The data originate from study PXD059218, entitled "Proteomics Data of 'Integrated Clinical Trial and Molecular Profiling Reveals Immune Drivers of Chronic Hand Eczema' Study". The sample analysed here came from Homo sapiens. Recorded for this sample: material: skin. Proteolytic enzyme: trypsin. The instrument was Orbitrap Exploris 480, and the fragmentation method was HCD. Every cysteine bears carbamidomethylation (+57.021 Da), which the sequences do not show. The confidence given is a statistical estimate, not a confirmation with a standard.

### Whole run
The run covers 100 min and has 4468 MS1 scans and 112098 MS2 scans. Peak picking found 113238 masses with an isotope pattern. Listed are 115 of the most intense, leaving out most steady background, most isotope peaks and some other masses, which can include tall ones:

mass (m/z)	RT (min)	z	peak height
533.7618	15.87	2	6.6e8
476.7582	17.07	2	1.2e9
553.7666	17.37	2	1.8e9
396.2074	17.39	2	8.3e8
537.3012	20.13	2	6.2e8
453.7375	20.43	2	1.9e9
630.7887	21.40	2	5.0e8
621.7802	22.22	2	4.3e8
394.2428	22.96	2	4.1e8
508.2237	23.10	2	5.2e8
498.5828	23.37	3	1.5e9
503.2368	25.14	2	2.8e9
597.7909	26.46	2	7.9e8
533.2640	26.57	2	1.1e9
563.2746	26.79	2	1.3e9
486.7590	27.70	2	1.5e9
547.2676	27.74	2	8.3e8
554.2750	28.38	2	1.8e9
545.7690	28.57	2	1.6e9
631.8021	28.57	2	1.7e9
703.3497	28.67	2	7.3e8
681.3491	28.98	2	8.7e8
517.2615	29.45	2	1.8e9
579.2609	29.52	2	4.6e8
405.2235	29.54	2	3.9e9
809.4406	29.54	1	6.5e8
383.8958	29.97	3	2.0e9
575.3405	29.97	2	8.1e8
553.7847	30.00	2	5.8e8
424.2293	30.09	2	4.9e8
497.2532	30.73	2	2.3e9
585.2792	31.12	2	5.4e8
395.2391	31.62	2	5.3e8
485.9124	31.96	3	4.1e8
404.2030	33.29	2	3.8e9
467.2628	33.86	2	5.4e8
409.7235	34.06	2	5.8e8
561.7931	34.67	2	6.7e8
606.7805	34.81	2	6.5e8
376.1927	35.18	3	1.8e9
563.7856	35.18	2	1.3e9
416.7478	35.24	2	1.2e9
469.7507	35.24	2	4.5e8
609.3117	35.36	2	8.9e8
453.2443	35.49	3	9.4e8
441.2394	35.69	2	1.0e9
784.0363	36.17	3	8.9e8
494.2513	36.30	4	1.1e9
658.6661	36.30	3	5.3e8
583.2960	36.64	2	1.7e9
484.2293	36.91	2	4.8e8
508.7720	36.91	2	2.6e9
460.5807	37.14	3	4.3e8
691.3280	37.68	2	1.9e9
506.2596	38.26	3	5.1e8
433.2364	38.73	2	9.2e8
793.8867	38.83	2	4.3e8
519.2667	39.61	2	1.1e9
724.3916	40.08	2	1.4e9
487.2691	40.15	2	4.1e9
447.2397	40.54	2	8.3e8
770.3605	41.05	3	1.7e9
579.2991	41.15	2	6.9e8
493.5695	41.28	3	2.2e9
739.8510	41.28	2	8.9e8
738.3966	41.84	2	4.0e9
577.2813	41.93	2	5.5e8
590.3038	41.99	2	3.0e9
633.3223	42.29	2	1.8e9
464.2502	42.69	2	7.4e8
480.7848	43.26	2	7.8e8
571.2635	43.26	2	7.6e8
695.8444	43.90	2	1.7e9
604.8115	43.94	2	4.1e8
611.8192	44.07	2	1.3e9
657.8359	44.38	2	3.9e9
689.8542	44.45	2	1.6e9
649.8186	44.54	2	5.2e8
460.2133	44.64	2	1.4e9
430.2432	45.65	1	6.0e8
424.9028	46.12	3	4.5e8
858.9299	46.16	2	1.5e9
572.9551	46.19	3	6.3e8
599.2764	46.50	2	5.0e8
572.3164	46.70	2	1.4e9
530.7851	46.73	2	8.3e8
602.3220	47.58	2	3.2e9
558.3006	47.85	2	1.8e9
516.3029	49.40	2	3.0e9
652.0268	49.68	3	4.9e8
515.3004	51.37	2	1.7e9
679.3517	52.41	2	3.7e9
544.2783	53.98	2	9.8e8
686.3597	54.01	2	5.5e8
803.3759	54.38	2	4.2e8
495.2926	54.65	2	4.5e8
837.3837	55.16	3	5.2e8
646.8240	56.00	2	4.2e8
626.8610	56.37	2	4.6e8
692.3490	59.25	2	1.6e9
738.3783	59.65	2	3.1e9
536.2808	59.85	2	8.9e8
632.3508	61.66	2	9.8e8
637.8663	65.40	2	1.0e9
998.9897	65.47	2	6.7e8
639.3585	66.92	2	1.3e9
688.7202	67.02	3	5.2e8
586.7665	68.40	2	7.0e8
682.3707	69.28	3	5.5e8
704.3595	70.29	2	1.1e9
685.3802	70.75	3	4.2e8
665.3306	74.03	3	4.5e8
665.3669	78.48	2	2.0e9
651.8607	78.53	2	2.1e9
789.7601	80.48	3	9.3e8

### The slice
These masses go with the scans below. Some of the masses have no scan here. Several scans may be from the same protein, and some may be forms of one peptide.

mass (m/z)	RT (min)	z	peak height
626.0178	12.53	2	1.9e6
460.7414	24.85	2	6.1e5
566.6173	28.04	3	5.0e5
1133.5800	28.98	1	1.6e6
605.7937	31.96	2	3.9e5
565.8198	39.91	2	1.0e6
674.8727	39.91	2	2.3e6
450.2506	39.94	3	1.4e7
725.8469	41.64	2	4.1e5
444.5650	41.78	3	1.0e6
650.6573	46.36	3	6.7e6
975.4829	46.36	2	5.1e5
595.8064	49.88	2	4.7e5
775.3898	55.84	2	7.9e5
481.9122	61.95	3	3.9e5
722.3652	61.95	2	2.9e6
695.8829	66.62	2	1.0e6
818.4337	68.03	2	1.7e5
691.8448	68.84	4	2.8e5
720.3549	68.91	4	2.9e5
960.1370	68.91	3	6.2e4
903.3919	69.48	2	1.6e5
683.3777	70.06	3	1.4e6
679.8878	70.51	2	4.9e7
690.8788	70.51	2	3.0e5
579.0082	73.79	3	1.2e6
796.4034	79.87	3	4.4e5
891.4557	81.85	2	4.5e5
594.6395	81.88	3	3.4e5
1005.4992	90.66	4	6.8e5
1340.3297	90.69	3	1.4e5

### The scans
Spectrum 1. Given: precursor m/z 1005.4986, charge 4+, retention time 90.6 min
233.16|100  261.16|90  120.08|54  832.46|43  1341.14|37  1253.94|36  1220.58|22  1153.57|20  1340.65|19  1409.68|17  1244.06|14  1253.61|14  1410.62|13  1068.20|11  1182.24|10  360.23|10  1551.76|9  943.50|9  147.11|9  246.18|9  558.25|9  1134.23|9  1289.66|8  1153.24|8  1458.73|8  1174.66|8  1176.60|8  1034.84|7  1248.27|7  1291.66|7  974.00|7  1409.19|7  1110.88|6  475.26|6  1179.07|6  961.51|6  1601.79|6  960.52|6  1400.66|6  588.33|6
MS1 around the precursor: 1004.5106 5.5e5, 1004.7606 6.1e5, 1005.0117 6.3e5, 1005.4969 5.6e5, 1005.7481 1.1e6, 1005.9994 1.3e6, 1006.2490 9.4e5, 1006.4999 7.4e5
What it could be:
* FLVDSGAQVSVVHPNLWEEVTDGDLDTLQPFENVVK, carrying a sodium ion in place of a proton (+21.982 Da) at an undetermined site [40%]
What each peak is:
ion	m/z
y1	147.11
y2	246.18
y5	588.33
y7	832.46
y8	960.52
y10	1174.66
y11	1289.66
y23^2	1340.65
y24^2	1409.19
y25^2	1458.73
y27^2	1551.76
y27^3	1034.84
y30^3	1134.23
y31^3	1153.24
y32^3	1182.24
y33^3	1220.58
y34^3	1253.61
b2	261.16
b3	360.23
b4	475.26
y8-NH3	943.50
y24-NH3^2	1400.66
a2	233.16
imm F	120.08
y31^3 13C	1153.57
y34^3 13C	1253.94
y23^2 13C	1341.14
y24^2 13C	1409.68

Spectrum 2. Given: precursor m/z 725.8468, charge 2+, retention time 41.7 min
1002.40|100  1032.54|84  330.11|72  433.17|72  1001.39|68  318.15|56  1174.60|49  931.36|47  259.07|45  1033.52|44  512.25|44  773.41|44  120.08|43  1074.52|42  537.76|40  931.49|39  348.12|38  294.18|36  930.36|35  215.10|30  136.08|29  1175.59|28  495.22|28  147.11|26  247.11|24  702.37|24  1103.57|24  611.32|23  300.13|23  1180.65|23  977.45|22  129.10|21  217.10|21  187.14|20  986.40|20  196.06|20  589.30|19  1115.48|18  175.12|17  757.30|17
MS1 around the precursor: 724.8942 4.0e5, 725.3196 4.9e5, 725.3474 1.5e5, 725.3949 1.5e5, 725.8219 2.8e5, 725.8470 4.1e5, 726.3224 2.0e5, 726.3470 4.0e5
What it could be:
* EM[+15.9949]AATSAAIEDAVR [99%]
What each peak is:
ion	m/z
y1	175.12
y5	589.30
y6	702.37
y7	773.41
y9	931.49
y10	1032.54
y11	1103.57
y12	1174.60
b3	348.12
b2-H2O	259.07
b3-H2O	330.11

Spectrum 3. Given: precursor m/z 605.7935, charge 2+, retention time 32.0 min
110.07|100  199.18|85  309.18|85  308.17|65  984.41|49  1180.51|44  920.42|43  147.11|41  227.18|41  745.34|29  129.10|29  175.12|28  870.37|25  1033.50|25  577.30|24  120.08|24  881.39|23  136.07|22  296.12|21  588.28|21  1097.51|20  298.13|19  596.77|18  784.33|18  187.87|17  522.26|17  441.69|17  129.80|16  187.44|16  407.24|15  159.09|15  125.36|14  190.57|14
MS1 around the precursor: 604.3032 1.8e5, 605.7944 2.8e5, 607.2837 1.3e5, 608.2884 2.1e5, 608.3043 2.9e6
What it could be:
* ILNSCTDLM[+15.9949]K [99%]
What each peak is:
ion	m/z
y1	147.11
y3	407.24
y4	522.26
y7	870.37
y8	984.41
y9	1097.51
b2	227.18
b5	588.28
y1-H2O	129.10
y8-CH4SO	920.42
y9-CH4SO	1033.50
a2	199.18

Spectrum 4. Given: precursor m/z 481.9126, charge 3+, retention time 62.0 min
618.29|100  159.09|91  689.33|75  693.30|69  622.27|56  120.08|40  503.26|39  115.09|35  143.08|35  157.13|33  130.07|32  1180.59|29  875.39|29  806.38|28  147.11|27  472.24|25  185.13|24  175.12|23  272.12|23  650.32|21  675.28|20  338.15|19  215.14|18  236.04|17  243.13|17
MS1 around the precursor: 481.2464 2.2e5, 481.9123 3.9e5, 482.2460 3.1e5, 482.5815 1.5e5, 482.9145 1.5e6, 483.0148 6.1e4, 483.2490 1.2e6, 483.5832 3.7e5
What it could be:
* AAELLAWADEQAR [99%]
What each peak is:
ion	m/z
y1	175.12
y4	503.26
y5	618.29
y6	689.33
y7	875.39
b2	143.08
b3	272.12
a2	115.09
int. LA-CO	157.13
int. LA	185.13
int. EL-CO	215.14
int. EL	243.13
imm W	159.09

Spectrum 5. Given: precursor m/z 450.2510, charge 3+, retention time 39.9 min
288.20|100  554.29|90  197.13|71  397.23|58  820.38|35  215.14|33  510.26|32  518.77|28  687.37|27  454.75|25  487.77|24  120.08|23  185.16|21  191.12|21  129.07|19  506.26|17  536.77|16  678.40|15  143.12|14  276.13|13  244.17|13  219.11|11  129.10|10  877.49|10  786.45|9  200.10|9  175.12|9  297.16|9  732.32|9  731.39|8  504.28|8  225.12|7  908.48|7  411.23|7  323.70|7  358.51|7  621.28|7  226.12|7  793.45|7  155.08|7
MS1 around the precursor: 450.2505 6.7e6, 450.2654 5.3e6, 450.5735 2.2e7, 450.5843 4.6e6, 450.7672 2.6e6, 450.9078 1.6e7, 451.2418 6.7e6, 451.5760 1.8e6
What it could be:
* AFGVPGAAPSHLPK [90%]
What each peak is:
ion	m/z
y2	244.17
y6	678.40
y9	877.49
y10^2	487.77
b2	219.11
b3	276.13
y1-H2O	129.10
a2	191.12
imm F	120.08

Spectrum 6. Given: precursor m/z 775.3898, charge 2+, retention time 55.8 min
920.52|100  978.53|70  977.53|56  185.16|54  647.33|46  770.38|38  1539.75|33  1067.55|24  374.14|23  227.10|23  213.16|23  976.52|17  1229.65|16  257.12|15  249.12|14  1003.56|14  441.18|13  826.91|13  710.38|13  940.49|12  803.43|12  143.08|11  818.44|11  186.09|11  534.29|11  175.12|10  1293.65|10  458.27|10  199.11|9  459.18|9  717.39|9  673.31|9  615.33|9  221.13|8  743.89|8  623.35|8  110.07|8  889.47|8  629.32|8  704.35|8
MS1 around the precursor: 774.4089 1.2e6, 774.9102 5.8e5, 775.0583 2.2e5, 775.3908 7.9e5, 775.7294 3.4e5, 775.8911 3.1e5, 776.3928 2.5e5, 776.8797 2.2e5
What it could be:
* AANPEM[+15.9949]PLSFTISR [99%]
What each peak is:
ion	m/z
y1	175.12
y5	623.35
y6	710.38
y8	920.52
y9	1067.55
y9^2	534.29
y11	1293.65
y11^2	647.33
y12^2	704.35
b2	143.08
b3	257.12
y4-H2O	458.27
y9-CH4SO	1003.56
y11-CH4SO	1229.65
y11-CH4SO^2	615.33
int. PEM[+15.9949]	374.14

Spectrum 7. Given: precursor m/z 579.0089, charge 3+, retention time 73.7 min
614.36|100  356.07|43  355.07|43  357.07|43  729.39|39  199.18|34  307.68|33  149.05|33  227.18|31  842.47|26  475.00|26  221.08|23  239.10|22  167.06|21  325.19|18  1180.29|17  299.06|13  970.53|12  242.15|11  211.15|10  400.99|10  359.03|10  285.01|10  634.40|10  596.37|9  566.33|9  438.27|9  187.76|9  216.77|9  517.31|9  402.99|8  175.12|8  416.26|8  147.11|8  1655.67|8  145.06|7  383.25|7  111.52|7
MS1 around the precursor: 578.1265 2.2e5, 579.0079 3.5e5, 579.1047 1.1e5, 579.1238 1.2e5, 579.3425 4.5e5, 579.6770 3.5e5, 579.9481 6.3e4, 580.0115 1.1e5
What it could be: unknown

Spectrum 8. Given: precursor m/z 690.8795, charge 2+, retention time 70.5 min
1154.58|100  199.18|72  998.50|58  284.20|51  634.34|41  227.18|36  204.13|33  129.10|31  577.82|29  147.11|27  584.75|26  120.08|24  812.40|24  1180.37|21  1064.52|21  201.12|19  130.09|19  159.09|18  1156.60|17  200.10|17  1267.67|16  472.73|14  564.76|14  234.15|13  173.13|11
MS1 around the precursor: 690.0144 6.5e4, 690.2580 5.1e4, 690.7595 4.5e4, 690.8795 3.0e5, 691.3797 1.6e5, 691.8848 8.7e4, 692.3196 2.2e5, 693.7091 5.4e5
What it could be:
* ILGVWDTAVSLGK, carrying a sodium ion in place of a proton (+21.982 Da) at an undetermined site [90%]
What each peak is:
ion	m/z
y1	147.11
y2	204.13
y8	812.40
y9	998.50
y11	1154.58
y12	1267.67
y12^2	634.34
b2	227.18
b3	284.20
y1-H2O	129.10
y1-NH3	130.09
a2	199.18
int. SL-CO	173.13
int. SL	201.12
imm W	159.09

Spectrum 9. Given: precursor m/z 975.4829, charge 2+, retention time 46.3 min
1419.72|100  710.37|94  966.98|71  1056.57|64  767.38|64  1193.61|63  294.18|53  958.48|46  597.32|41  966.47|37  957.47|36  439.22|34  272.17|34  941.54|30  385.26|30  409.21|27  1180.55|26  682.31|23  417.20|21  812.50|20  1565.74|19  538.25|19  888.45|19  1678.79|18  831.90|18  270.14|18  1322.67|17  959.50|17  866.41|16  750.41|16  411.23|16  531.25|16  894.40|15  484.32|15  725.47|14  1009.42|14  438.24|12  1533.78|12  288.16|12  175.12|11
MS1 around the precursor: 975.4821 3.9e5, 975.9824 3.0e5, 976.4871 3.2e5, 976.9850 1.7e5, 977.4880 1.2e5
What it could be:
* SSLENPEHDESGALVLPR [99%]
What each peak is:
ion	m/z
y1	175.12
y2	272.17
y3	385.26
y4	484.32
y7	725.47
y8	812.50
y9	941.54
y10	1056.57
y11	1193.61
y11^2	597.32
y12	1322.67
y13	1419.72
y13^2	710.37
y14	1533.78
y14^2	767.38
y15^2	831.90
y16^2	888.45
b3	288.16
b4	417.20
b5	531.25
b8	894.40
b9	1009.42
b16	1678.79
b3-H2O	270.14
parent-H2O^2	966.47
parent-NH3^2	966.98

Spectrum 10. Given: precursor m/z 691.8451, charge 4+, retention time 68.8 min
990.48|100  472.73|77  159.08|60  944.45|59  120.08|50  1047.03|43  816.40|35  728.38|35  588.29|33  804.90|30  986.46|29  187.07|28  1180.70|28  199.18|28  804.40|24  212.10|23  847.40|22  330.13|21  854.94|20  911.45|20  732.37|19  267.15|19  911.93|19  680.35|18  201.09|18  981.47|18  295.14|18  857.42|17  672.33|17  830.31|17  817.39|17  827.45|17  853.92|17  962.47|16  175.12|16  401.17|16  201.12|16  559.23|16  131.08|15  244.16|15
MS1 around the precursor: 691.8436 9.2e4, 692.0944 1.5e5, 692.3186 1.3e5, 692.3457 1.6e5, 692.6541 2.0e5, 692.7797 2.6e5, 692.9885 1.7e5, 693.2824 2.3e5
What it could be:
* ASAEEAIIGTDVLQDHNAILDFEHR [90%]
What each peak is:
ion	m/z
y1	175.12
y4	588.29
y6	816.40
y13^2	804.40
y14^2	853.92
y15^2	911.45
y17^2	990.48
y18^2	1047.03
b2	159.08
b6	559.23
b7	672.33
y17-H2O^2	981.47
b3-H2O	212.10
b16-NH3^2	817.39
a2	131.08
int. AE	201.09
int. AEE	330.13
imm F	120.08
y13^2 13C	804.90

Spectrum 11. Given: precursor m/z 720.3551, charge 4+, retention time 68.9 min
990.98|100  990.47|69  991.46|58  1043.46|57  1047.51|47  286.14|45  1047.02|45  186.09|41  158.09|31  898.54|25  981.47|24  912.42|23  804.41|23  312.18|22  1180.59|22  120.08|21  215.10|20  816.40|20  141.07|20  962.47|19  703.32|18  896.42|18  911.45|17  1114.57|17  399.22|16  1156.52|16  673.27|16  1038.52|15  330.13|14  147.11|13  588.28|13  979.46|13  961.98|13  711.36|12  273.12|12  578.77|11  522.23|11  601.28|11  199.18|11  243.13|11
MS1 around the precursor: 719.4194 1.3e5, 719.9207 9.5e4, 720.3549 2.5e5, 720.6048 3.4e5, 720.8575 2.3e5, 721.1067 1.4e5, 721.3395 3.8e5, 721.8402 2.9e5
Relative to scan 10, the neutral mass is about 114.04 Da heavier. Shared peaks include that scan's y4, y6, y13^2, y15^2, y17^2 and y18^2. Moved by the same mass: scan 10's b2 to 273.12 (b3 here), b6 to 673.27 (b7 here).
What it could be:
* NASAEEAIIGTDVLQDHNAILDFEHR [99%]
What each peak is:
ion	m/z
y2	312.18
y4	588.28
y5	703.32
y6	816.40
y9	1114.57
y13^2	804.41
y15^2	911.45
y16^2	961.98
y17^2	990.47
y18^2	1047.02
b2	186.09
b3	273.12
b7	673.27
y4-NH3^2	286.14
y17-H2O^2	981.47
y18-NH3^2	1038.52
a2	158.09
int. DV	215.10
int. AEE	330.13
imm F	120.08
y17^2 13C	990.98

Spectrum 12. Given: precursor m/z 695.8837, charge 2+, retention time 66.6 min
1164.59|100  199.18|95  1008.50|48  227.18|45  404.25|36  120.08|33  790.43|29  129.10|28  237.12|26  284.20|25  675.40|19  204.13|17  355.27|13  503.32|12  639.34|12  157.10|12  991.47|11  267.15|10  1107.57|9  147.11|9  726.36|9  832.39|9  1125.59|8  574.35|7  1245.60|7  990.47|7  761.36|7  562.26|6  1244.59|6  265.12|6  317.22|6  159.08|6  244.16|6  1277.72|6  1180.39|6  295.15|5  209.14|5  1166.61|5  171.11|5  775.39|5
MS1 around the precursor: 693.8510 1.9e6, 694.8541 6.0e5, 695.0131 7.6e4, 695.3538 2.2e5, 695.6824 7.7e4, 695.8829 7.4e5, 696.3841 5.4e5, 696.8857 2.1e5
Against scan 8, the neutral mass is about 10.01 Da heavier. The peaks in common include scan 8's b2, b3, y1 and y2. Moved by the same mass, divided by the ion's charge: that scan's y9 to 1008.50, y11 to 1164.59, y12^2 to 639.34.
What it could be:
* ILGVW[+31.9898]DTAVSLGK [90%]
What each peak is:
ion	m/z
y1	147.11
y2	204.13
y3	317.22
y4	404.25
y5	503.32
y6	574.35
y7	675.40
y8	790.43
y9	1008.50
y10	1107.57
y11	1164.59
y12^2	639.34
b2	227.18
b3	284.20
y1-H2O	129.10
y9-NH3	991.47
a2	199.18
int. GV	157.10
int. LG	171.11

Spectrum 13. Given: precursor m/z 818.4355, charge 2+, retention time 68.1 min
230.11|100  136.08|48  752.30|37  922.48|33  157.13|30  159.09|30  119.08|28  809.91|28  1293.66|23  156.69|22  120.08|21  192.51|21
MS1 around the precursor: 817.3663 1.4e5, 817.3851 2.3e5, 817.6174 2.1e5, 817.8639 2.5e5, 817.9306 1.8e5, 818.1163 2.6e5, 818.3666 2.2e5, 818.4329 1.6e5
What it could be:
* TQIFGDRKPVFDGR [60%]
What each peak is:
ion	m/z
y11	1293.66
b2	230.11
parent-NH3^2	809.91
imm F	120.08

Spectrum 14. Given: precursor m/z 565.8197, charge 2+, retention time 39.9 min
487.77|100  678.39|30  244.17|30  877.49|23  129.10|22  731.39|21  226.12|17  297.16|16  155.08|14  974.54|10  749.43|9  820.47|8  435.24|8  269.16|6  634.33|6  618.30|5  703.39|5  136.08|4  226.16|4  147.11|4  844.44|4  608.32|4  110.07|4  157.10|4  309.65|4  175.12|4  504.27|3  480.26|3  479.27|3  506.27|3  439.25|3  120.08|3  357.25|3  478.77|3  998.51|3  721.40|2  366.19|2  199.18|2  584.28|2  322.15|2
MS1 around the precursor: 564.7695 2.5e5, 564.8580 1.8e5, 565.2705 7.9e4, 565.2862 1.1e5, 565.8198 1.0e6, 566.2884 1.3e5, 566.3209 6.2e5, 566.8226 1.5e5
Against scan 5, this peptide measures about 218.11 Da lighter. Recurring here: scan 5's y2, y6, y9 and y10^2.
What it could be:
* GVPGAAPSHLPK [99%]
What each peak is:
ion	m/z
y1	147.11
y2	244.17
y3	357.25
y6	678.39
y7	749.43
y8	820.47
y9	877.49
y9^2	439.25
y10	974.54
y10^2	487.77
b2	157.10
y10-H2O^2	478.77
b6-H2O	435.24
a2	129.10
a3	226.16
int. PG	155.08
int. PGA	226.12
int. PGAA	297.16
int. PSH	322.15
imm H	110.07

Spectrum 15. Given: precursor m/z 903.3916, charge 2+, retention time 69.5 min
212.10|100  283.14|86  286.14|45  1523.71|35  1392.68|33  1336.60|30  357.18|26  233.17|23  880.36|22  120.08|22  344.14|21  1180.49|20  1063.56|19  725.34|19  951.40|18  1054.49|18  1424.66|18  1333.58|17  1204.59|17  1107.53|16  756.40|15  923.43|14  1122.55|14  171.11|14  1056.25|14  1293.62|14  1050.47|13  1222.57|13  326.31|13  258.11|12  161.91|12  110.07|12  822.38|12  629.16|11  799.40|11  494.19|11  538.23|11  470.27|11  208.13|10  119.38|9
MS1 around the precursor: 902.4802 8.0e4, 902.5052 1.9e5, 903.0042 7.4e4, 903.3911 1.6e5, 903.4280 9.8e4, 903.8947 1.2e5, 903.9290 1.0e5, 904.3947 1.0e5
What it could be: no peptide assigned

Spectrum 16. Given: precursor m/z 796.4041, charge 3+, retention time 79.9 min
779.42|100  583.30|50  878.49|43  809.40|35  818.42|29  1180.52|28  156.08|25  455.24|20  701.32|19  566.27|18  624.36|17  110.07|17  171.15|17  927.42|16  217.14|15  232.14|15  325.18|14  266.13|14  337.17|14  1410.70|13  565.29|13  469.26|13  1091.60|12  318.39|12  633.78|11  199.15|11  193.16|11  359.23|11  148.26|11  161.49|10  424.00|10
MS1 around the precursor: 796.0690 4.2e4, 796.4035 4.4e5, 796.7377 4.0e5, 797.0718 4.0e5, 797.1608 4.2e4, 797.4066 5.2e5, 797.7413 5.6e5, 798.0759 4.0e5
What it could be:
* QHAFVPEPFDGANVVPNLWLH [90%]
What each peak is:
ion	m/z
y1	156.08
y3	455.24
y6	779.42
y7	878.49
y9	1091.60
b2	266.13
b3	337.17
b5	583.30
b7	809.40
b5-H2O	565.29
b5-NH3	566.27
int. VV-CO	171.15
int. VV	199.15
int. PNLWL	624.36
imm H	110.07

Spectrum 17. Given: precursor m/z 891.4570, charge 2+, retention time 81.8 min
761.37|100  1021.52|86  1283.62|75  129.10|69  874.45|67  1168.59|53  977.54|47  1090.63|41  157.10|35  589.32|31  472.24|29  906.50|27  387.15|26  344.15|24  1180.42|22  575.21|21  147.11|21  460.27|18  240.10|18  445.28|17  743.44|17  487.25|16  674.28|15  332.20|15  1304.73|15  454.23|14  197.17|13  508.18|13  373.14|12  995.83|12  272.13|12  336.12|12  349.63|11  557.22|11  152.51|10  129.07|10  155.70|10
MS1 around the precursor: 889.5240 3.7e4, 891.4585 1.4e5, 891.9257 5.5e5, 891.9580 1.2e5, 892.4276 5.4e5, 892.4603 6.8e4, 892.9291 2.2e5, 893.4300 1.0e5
What it could be:
* EQGYDVIAYLANIGQK [99%]
What each peak is:
ion	m/z
y1	147.11
y3	332.20
y4	445.28
y7	743.44
y8	906.50
y9	977.54
y10	1090.63
y12	1304.73
y1-H2O	129.10
b2-H2O	240.10
b5-H2O	575.21
b6-H2O	674.28
int. GYD	336.12

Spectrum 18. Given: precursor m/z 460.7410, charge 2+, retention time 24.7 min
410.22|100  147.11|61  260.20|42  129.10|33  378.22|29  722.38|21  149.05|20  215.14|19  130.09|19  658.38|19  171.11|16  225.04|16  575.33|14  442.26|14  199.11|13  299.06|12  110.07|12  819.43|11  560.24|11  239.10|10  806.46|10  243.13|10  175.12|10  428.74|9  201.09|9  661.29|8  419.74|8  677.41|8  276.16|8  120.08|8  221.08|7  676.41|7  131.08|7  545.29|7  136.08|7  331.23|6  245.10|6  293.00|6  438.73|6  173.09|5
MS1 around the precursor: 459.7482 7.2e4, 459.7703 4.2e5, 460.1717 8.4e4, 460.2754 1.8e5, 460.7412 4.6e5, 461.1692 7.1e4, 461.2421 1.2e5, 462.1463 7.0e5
What it could be:
* TPM[+15.9949]SVEIK [99%]
What each peak is:
ion	m/z
y1	147.11
y2	260.20
y5	575.33
y6	722.38
y7	819.43
y7^2	410.22
b2	199.11
b6	661.29
y1-H2O	129.10
y1-NH3	130.09
y6-CH4SO	658.38
y7-CH4SO^2	378.22
a2	171.11
parent-CH4SO^2	428.74
int. EI-CO	215.14
int. EI	243.13
int. PM[+15.9949]	245.10
int. PM[+15.9949]SVE	560.24

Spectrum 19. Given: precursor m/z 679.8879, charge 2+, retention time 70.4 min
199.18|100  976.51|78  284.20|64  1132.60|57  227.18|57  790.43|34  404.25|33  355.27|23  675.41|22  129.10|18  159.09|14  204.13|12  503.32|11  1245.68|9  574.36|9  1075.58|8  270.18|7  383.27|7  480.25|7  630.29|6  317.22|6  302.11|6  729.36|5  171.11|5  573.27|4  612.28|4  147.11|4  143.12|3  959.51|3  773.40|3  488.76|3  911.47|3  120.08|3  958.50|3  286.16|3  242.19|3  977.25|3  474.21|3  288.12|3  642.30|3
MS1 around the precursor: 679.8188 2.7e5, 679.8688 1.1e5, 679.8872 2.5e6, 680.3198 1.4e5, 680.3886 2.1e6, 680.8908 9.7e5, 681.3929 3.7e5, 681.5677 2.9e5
Against scan 8, this peptide measures about 21.98 Da lighter. Recurring here: scan 8's b2, b3, y1 and y2. Moved by the same mass: that scan's y8 to 790.43, y9 to 976.51, y11 to 1132.60, y12 to 1245.68.
What it could be:
* ILGVWDTAVSLGK [99%]
What each peak is:
ion	m/z
y1	147.11
y2	204.13
y3	317.22
y4	404.25
y5	503.32
y6	574.36
y7	675.41
y8	790.43
y9	976.51
y9^2	488.76
y10	1075.58
y11	1132.60
y12	1245.68
b2	227.18
b3	284.20
b4	383.27
y1-H2O	129.10
y9-H2O	958.50
y9-NH3^2	480.25
a2	199.18
a4	355.27
int. LG-CO	143.12
int. LG	171.11
int. LGV	270.18
int. VW	286.16
int. DTA	288.12
int. WD	302.11
imm W	159.09

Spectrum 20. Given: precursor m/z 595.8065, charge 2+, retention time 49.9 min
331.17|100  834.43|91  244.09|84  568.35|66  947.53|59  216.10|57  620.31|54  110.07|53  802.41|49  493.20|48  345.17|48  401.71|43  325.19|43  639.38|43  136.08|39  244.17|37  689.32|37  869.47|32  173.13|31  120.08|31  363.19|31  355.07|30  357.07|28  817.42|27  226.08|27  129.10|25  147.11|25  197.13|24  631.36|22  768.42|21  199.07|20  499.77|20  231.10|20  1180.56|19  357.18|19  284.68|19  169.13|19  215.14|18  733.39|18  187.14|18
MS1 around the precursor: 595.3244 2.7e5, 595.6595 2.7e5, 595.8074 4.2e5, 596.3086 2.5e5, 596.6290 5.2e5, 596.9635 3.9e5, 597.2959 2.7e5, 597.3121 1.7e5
What it could be:
* NEITIWASEK [99%]
What each peak is:
ion	m/z
y1	147.11
y3	363.19
y5	620.31
y6	733.39
y7	834.43
y8	947.53
b2	244.09
b3	357.18
y1-H2O	129.10
y7-NH3	817.42
b2-H2O	226.08
a2	216.10

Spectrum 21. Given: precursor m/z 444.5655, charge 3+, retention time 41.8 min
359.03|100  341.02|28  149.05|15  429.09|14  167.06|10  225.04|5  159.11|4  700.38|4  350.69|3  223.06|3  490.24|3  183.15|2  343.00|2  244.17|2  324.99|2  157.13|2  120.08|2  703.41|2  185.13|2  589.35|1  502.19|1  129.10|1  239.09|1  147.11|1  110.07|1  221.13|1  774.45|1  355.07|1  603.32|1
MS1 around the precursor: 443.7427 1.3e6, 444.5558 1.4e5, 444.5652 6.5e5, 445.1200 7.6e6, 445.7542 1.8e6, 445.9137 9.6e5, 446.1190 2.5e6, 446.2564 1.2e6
What it could be:
* DDRDLQIESLK [90%]
What each peak is:
ion	m/z
y1	147.11
y5	589.35
b4	502.19
y1-H2O	129.10
y6-NH3	700.38
y6-NH3^2	350.69

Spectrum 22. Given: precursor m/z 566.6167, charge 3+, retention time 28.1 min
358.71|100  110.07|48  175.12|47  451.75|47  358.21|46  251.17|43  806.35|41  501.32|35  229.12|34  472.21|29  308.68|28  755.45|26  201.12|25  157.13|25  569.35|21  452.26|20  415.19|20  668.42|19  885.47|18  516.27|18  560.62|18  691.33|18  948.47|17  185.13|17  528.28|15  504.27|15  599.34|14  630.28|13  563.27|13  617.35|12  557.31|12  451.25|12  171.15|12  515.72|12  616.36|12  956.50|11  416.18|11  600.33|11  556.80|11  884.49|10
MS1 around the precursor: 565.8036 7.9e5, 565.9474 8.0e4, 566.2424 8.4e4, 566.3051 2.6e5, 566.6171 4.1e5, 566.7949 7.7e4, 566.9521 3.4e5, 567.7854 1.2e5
What it could be:
* DRVVVVSHDENLCR [90%]
What each peak is:
ion	m/z
y1	175.12
y5	691.33
y6	806.35
y7^2	472.21
y8^2	515.72
y13^3	528.28
b5	569.35
b6	668.42
b7	755.45
b9^2	504.27
b4-H2O	452.26
parent-H2O^3	560.62
imm H	110.07

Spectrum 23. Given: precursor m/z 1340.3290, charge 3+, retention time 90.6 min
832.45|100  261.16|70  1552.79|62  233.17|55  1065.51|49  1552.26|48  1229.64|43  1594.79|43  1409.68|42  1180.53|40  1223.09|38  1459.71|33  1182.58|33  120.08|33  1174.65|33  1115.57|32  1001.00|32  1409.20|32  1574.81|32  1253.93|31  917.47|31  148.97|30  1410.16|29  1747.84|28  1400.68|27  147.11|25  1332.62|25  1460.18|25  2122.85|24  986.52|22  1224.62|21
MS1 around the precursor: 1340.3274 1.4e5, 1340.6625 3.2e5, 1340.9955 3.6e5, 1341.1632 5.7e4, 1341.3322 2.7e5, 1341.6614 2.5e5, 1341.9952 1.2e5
What it could be:
* FLVDSGAQVSVVHPNLWEEVTDGDLDTLQPFENVVK, carrying a sodium ion in place of a proton (+21.982 Da) at an undetermined site [40%]
What each peak is:
ion	m/z
y1	147.11
y7	832.45
y10	1174.65
y14	1574.81
b2	261.16
b9	917.47
b18^2	1001.00
b19^2	1065.51
b22^2	1223.09
a2	233.17
imm F	120.08

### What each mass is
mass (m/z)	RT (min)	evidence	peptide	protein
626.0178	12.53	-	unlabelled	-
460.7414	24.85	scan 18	TPM[+15.9949]SVEIK	GDPD3
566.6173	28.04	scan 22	DRVVVVSHDENLCR	GDPD3
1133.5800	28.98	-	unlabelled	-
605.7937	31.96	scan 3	ILNSCTDLM[+15.9949]K	HIP1R
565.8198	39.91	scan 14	GVPGAAPSHLPK	ASPRV1
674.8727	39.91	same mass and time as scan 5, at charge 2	AFGVPGAAPSHLPK	ASPRV1
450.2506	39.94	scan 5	AFGVPGAAPSHLPK	ASPRV1
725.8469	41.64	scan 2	EM[+15.9949]AATSAAIEDAVR	HIP1R
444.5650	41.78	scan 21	DDRDLQIESLK	HIP1R
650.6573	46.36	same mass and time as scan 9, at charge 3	SSLENPEHDESGALVLPR	TREX2
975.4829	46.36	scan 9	SSLENPEHDESGALVLPR	TREX2
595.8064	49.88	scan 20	NEITIWASEK	GDPD3
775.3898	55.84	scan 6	AANPEM[+15.9949]PLSFTISR	GDPD3
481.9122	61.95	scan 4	AAELLAWADEQAR	TREX2
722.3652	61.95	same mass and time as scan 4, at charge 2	AAELLAWADEQAR	TREX2
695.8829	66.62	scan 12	ILGVW[+31.9898]DTAVSLGK	ASPRV1
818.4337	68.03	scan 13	TQIFGDRKPVFDGR (uncertain)	AGO2, if the peptide is right
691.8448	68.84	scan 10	ASAEEAIIGTDVLQDHNAILDFEHR	ASPRV1
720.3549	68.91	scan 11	NASAEEAIIGTDVLQDHNAILDFEHR	ASPRV1
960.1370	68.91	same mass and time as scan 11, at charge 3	NASAEEAIIGTDVLQDHNAILDFEHR	ASPRV1
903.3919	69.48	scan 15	unlabelled	-
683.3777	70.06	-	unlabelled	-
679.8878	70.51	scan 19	ILGVWDTAVSLGK	ASPRV1
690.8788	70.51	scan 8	ILGVWDTAVSLGK with a sodium ion in place of a proton (+21.982 Da); the site is not settled	ASPRV1
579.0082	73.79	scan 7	unlabelled	-
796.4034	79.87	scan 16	QHAFVPEPFDGANVVPNLWLH	ASPRV1
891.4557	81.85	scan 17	EQGYDVIAYLANIGQK	ASS1
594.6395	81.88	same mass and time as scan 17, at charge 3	EQGYDVIAYLANIGQK	ASS1
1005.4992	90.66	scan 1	FLVDSGAQVSVVHPNLWEEVTDGDLDTLQPFENVVK with a sodium ion in place of a proton (+21.982 Da); the site is not settled (only a guess)	ASPRV1, if the peptide is right
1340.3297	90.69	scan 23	FLVDSGAQVSVVHPNLWEEVTDGDLDTLQPFENVVK with a sodium ion in place of a proton (+21.982 Da); the site is not settled (only a guess)	ASPRV1, if the peptide is right

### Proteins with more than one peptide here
- Scans 2, 3 and 21: 3 peptides of Huntingtin-interacting protein 1-related protein (HIP1R, O75146). These scans cover residues 350-360, 786-799 and 823-832 of its 1068 residues.
- Scans 4 and 9: 2 peptides of Three prime repair exonuclease 2 (TREX2, Q9BQ50). These scans cover residues 38-55 and 205-217 of its 236 residues.
- Scans 5, 8, 10, 11, 12, 14, 16 and 19: 6 peptides of Retroviral-like aspartic protease 1 (ASPRV1, Q53RT3). These scans cover residues 98-118, 171-184, 253-265 and 276-301 of its 343 residues. Scans 1 and 23 may belong here too.
- Scans 6, 18, 20 and 22: 4 peptides of Lysophospholipase D GDPD3 (GDPD3, Q7L5L3). These scans cover residues 79-92, 145-152, 172-181 and 190-203 of its 318 residues.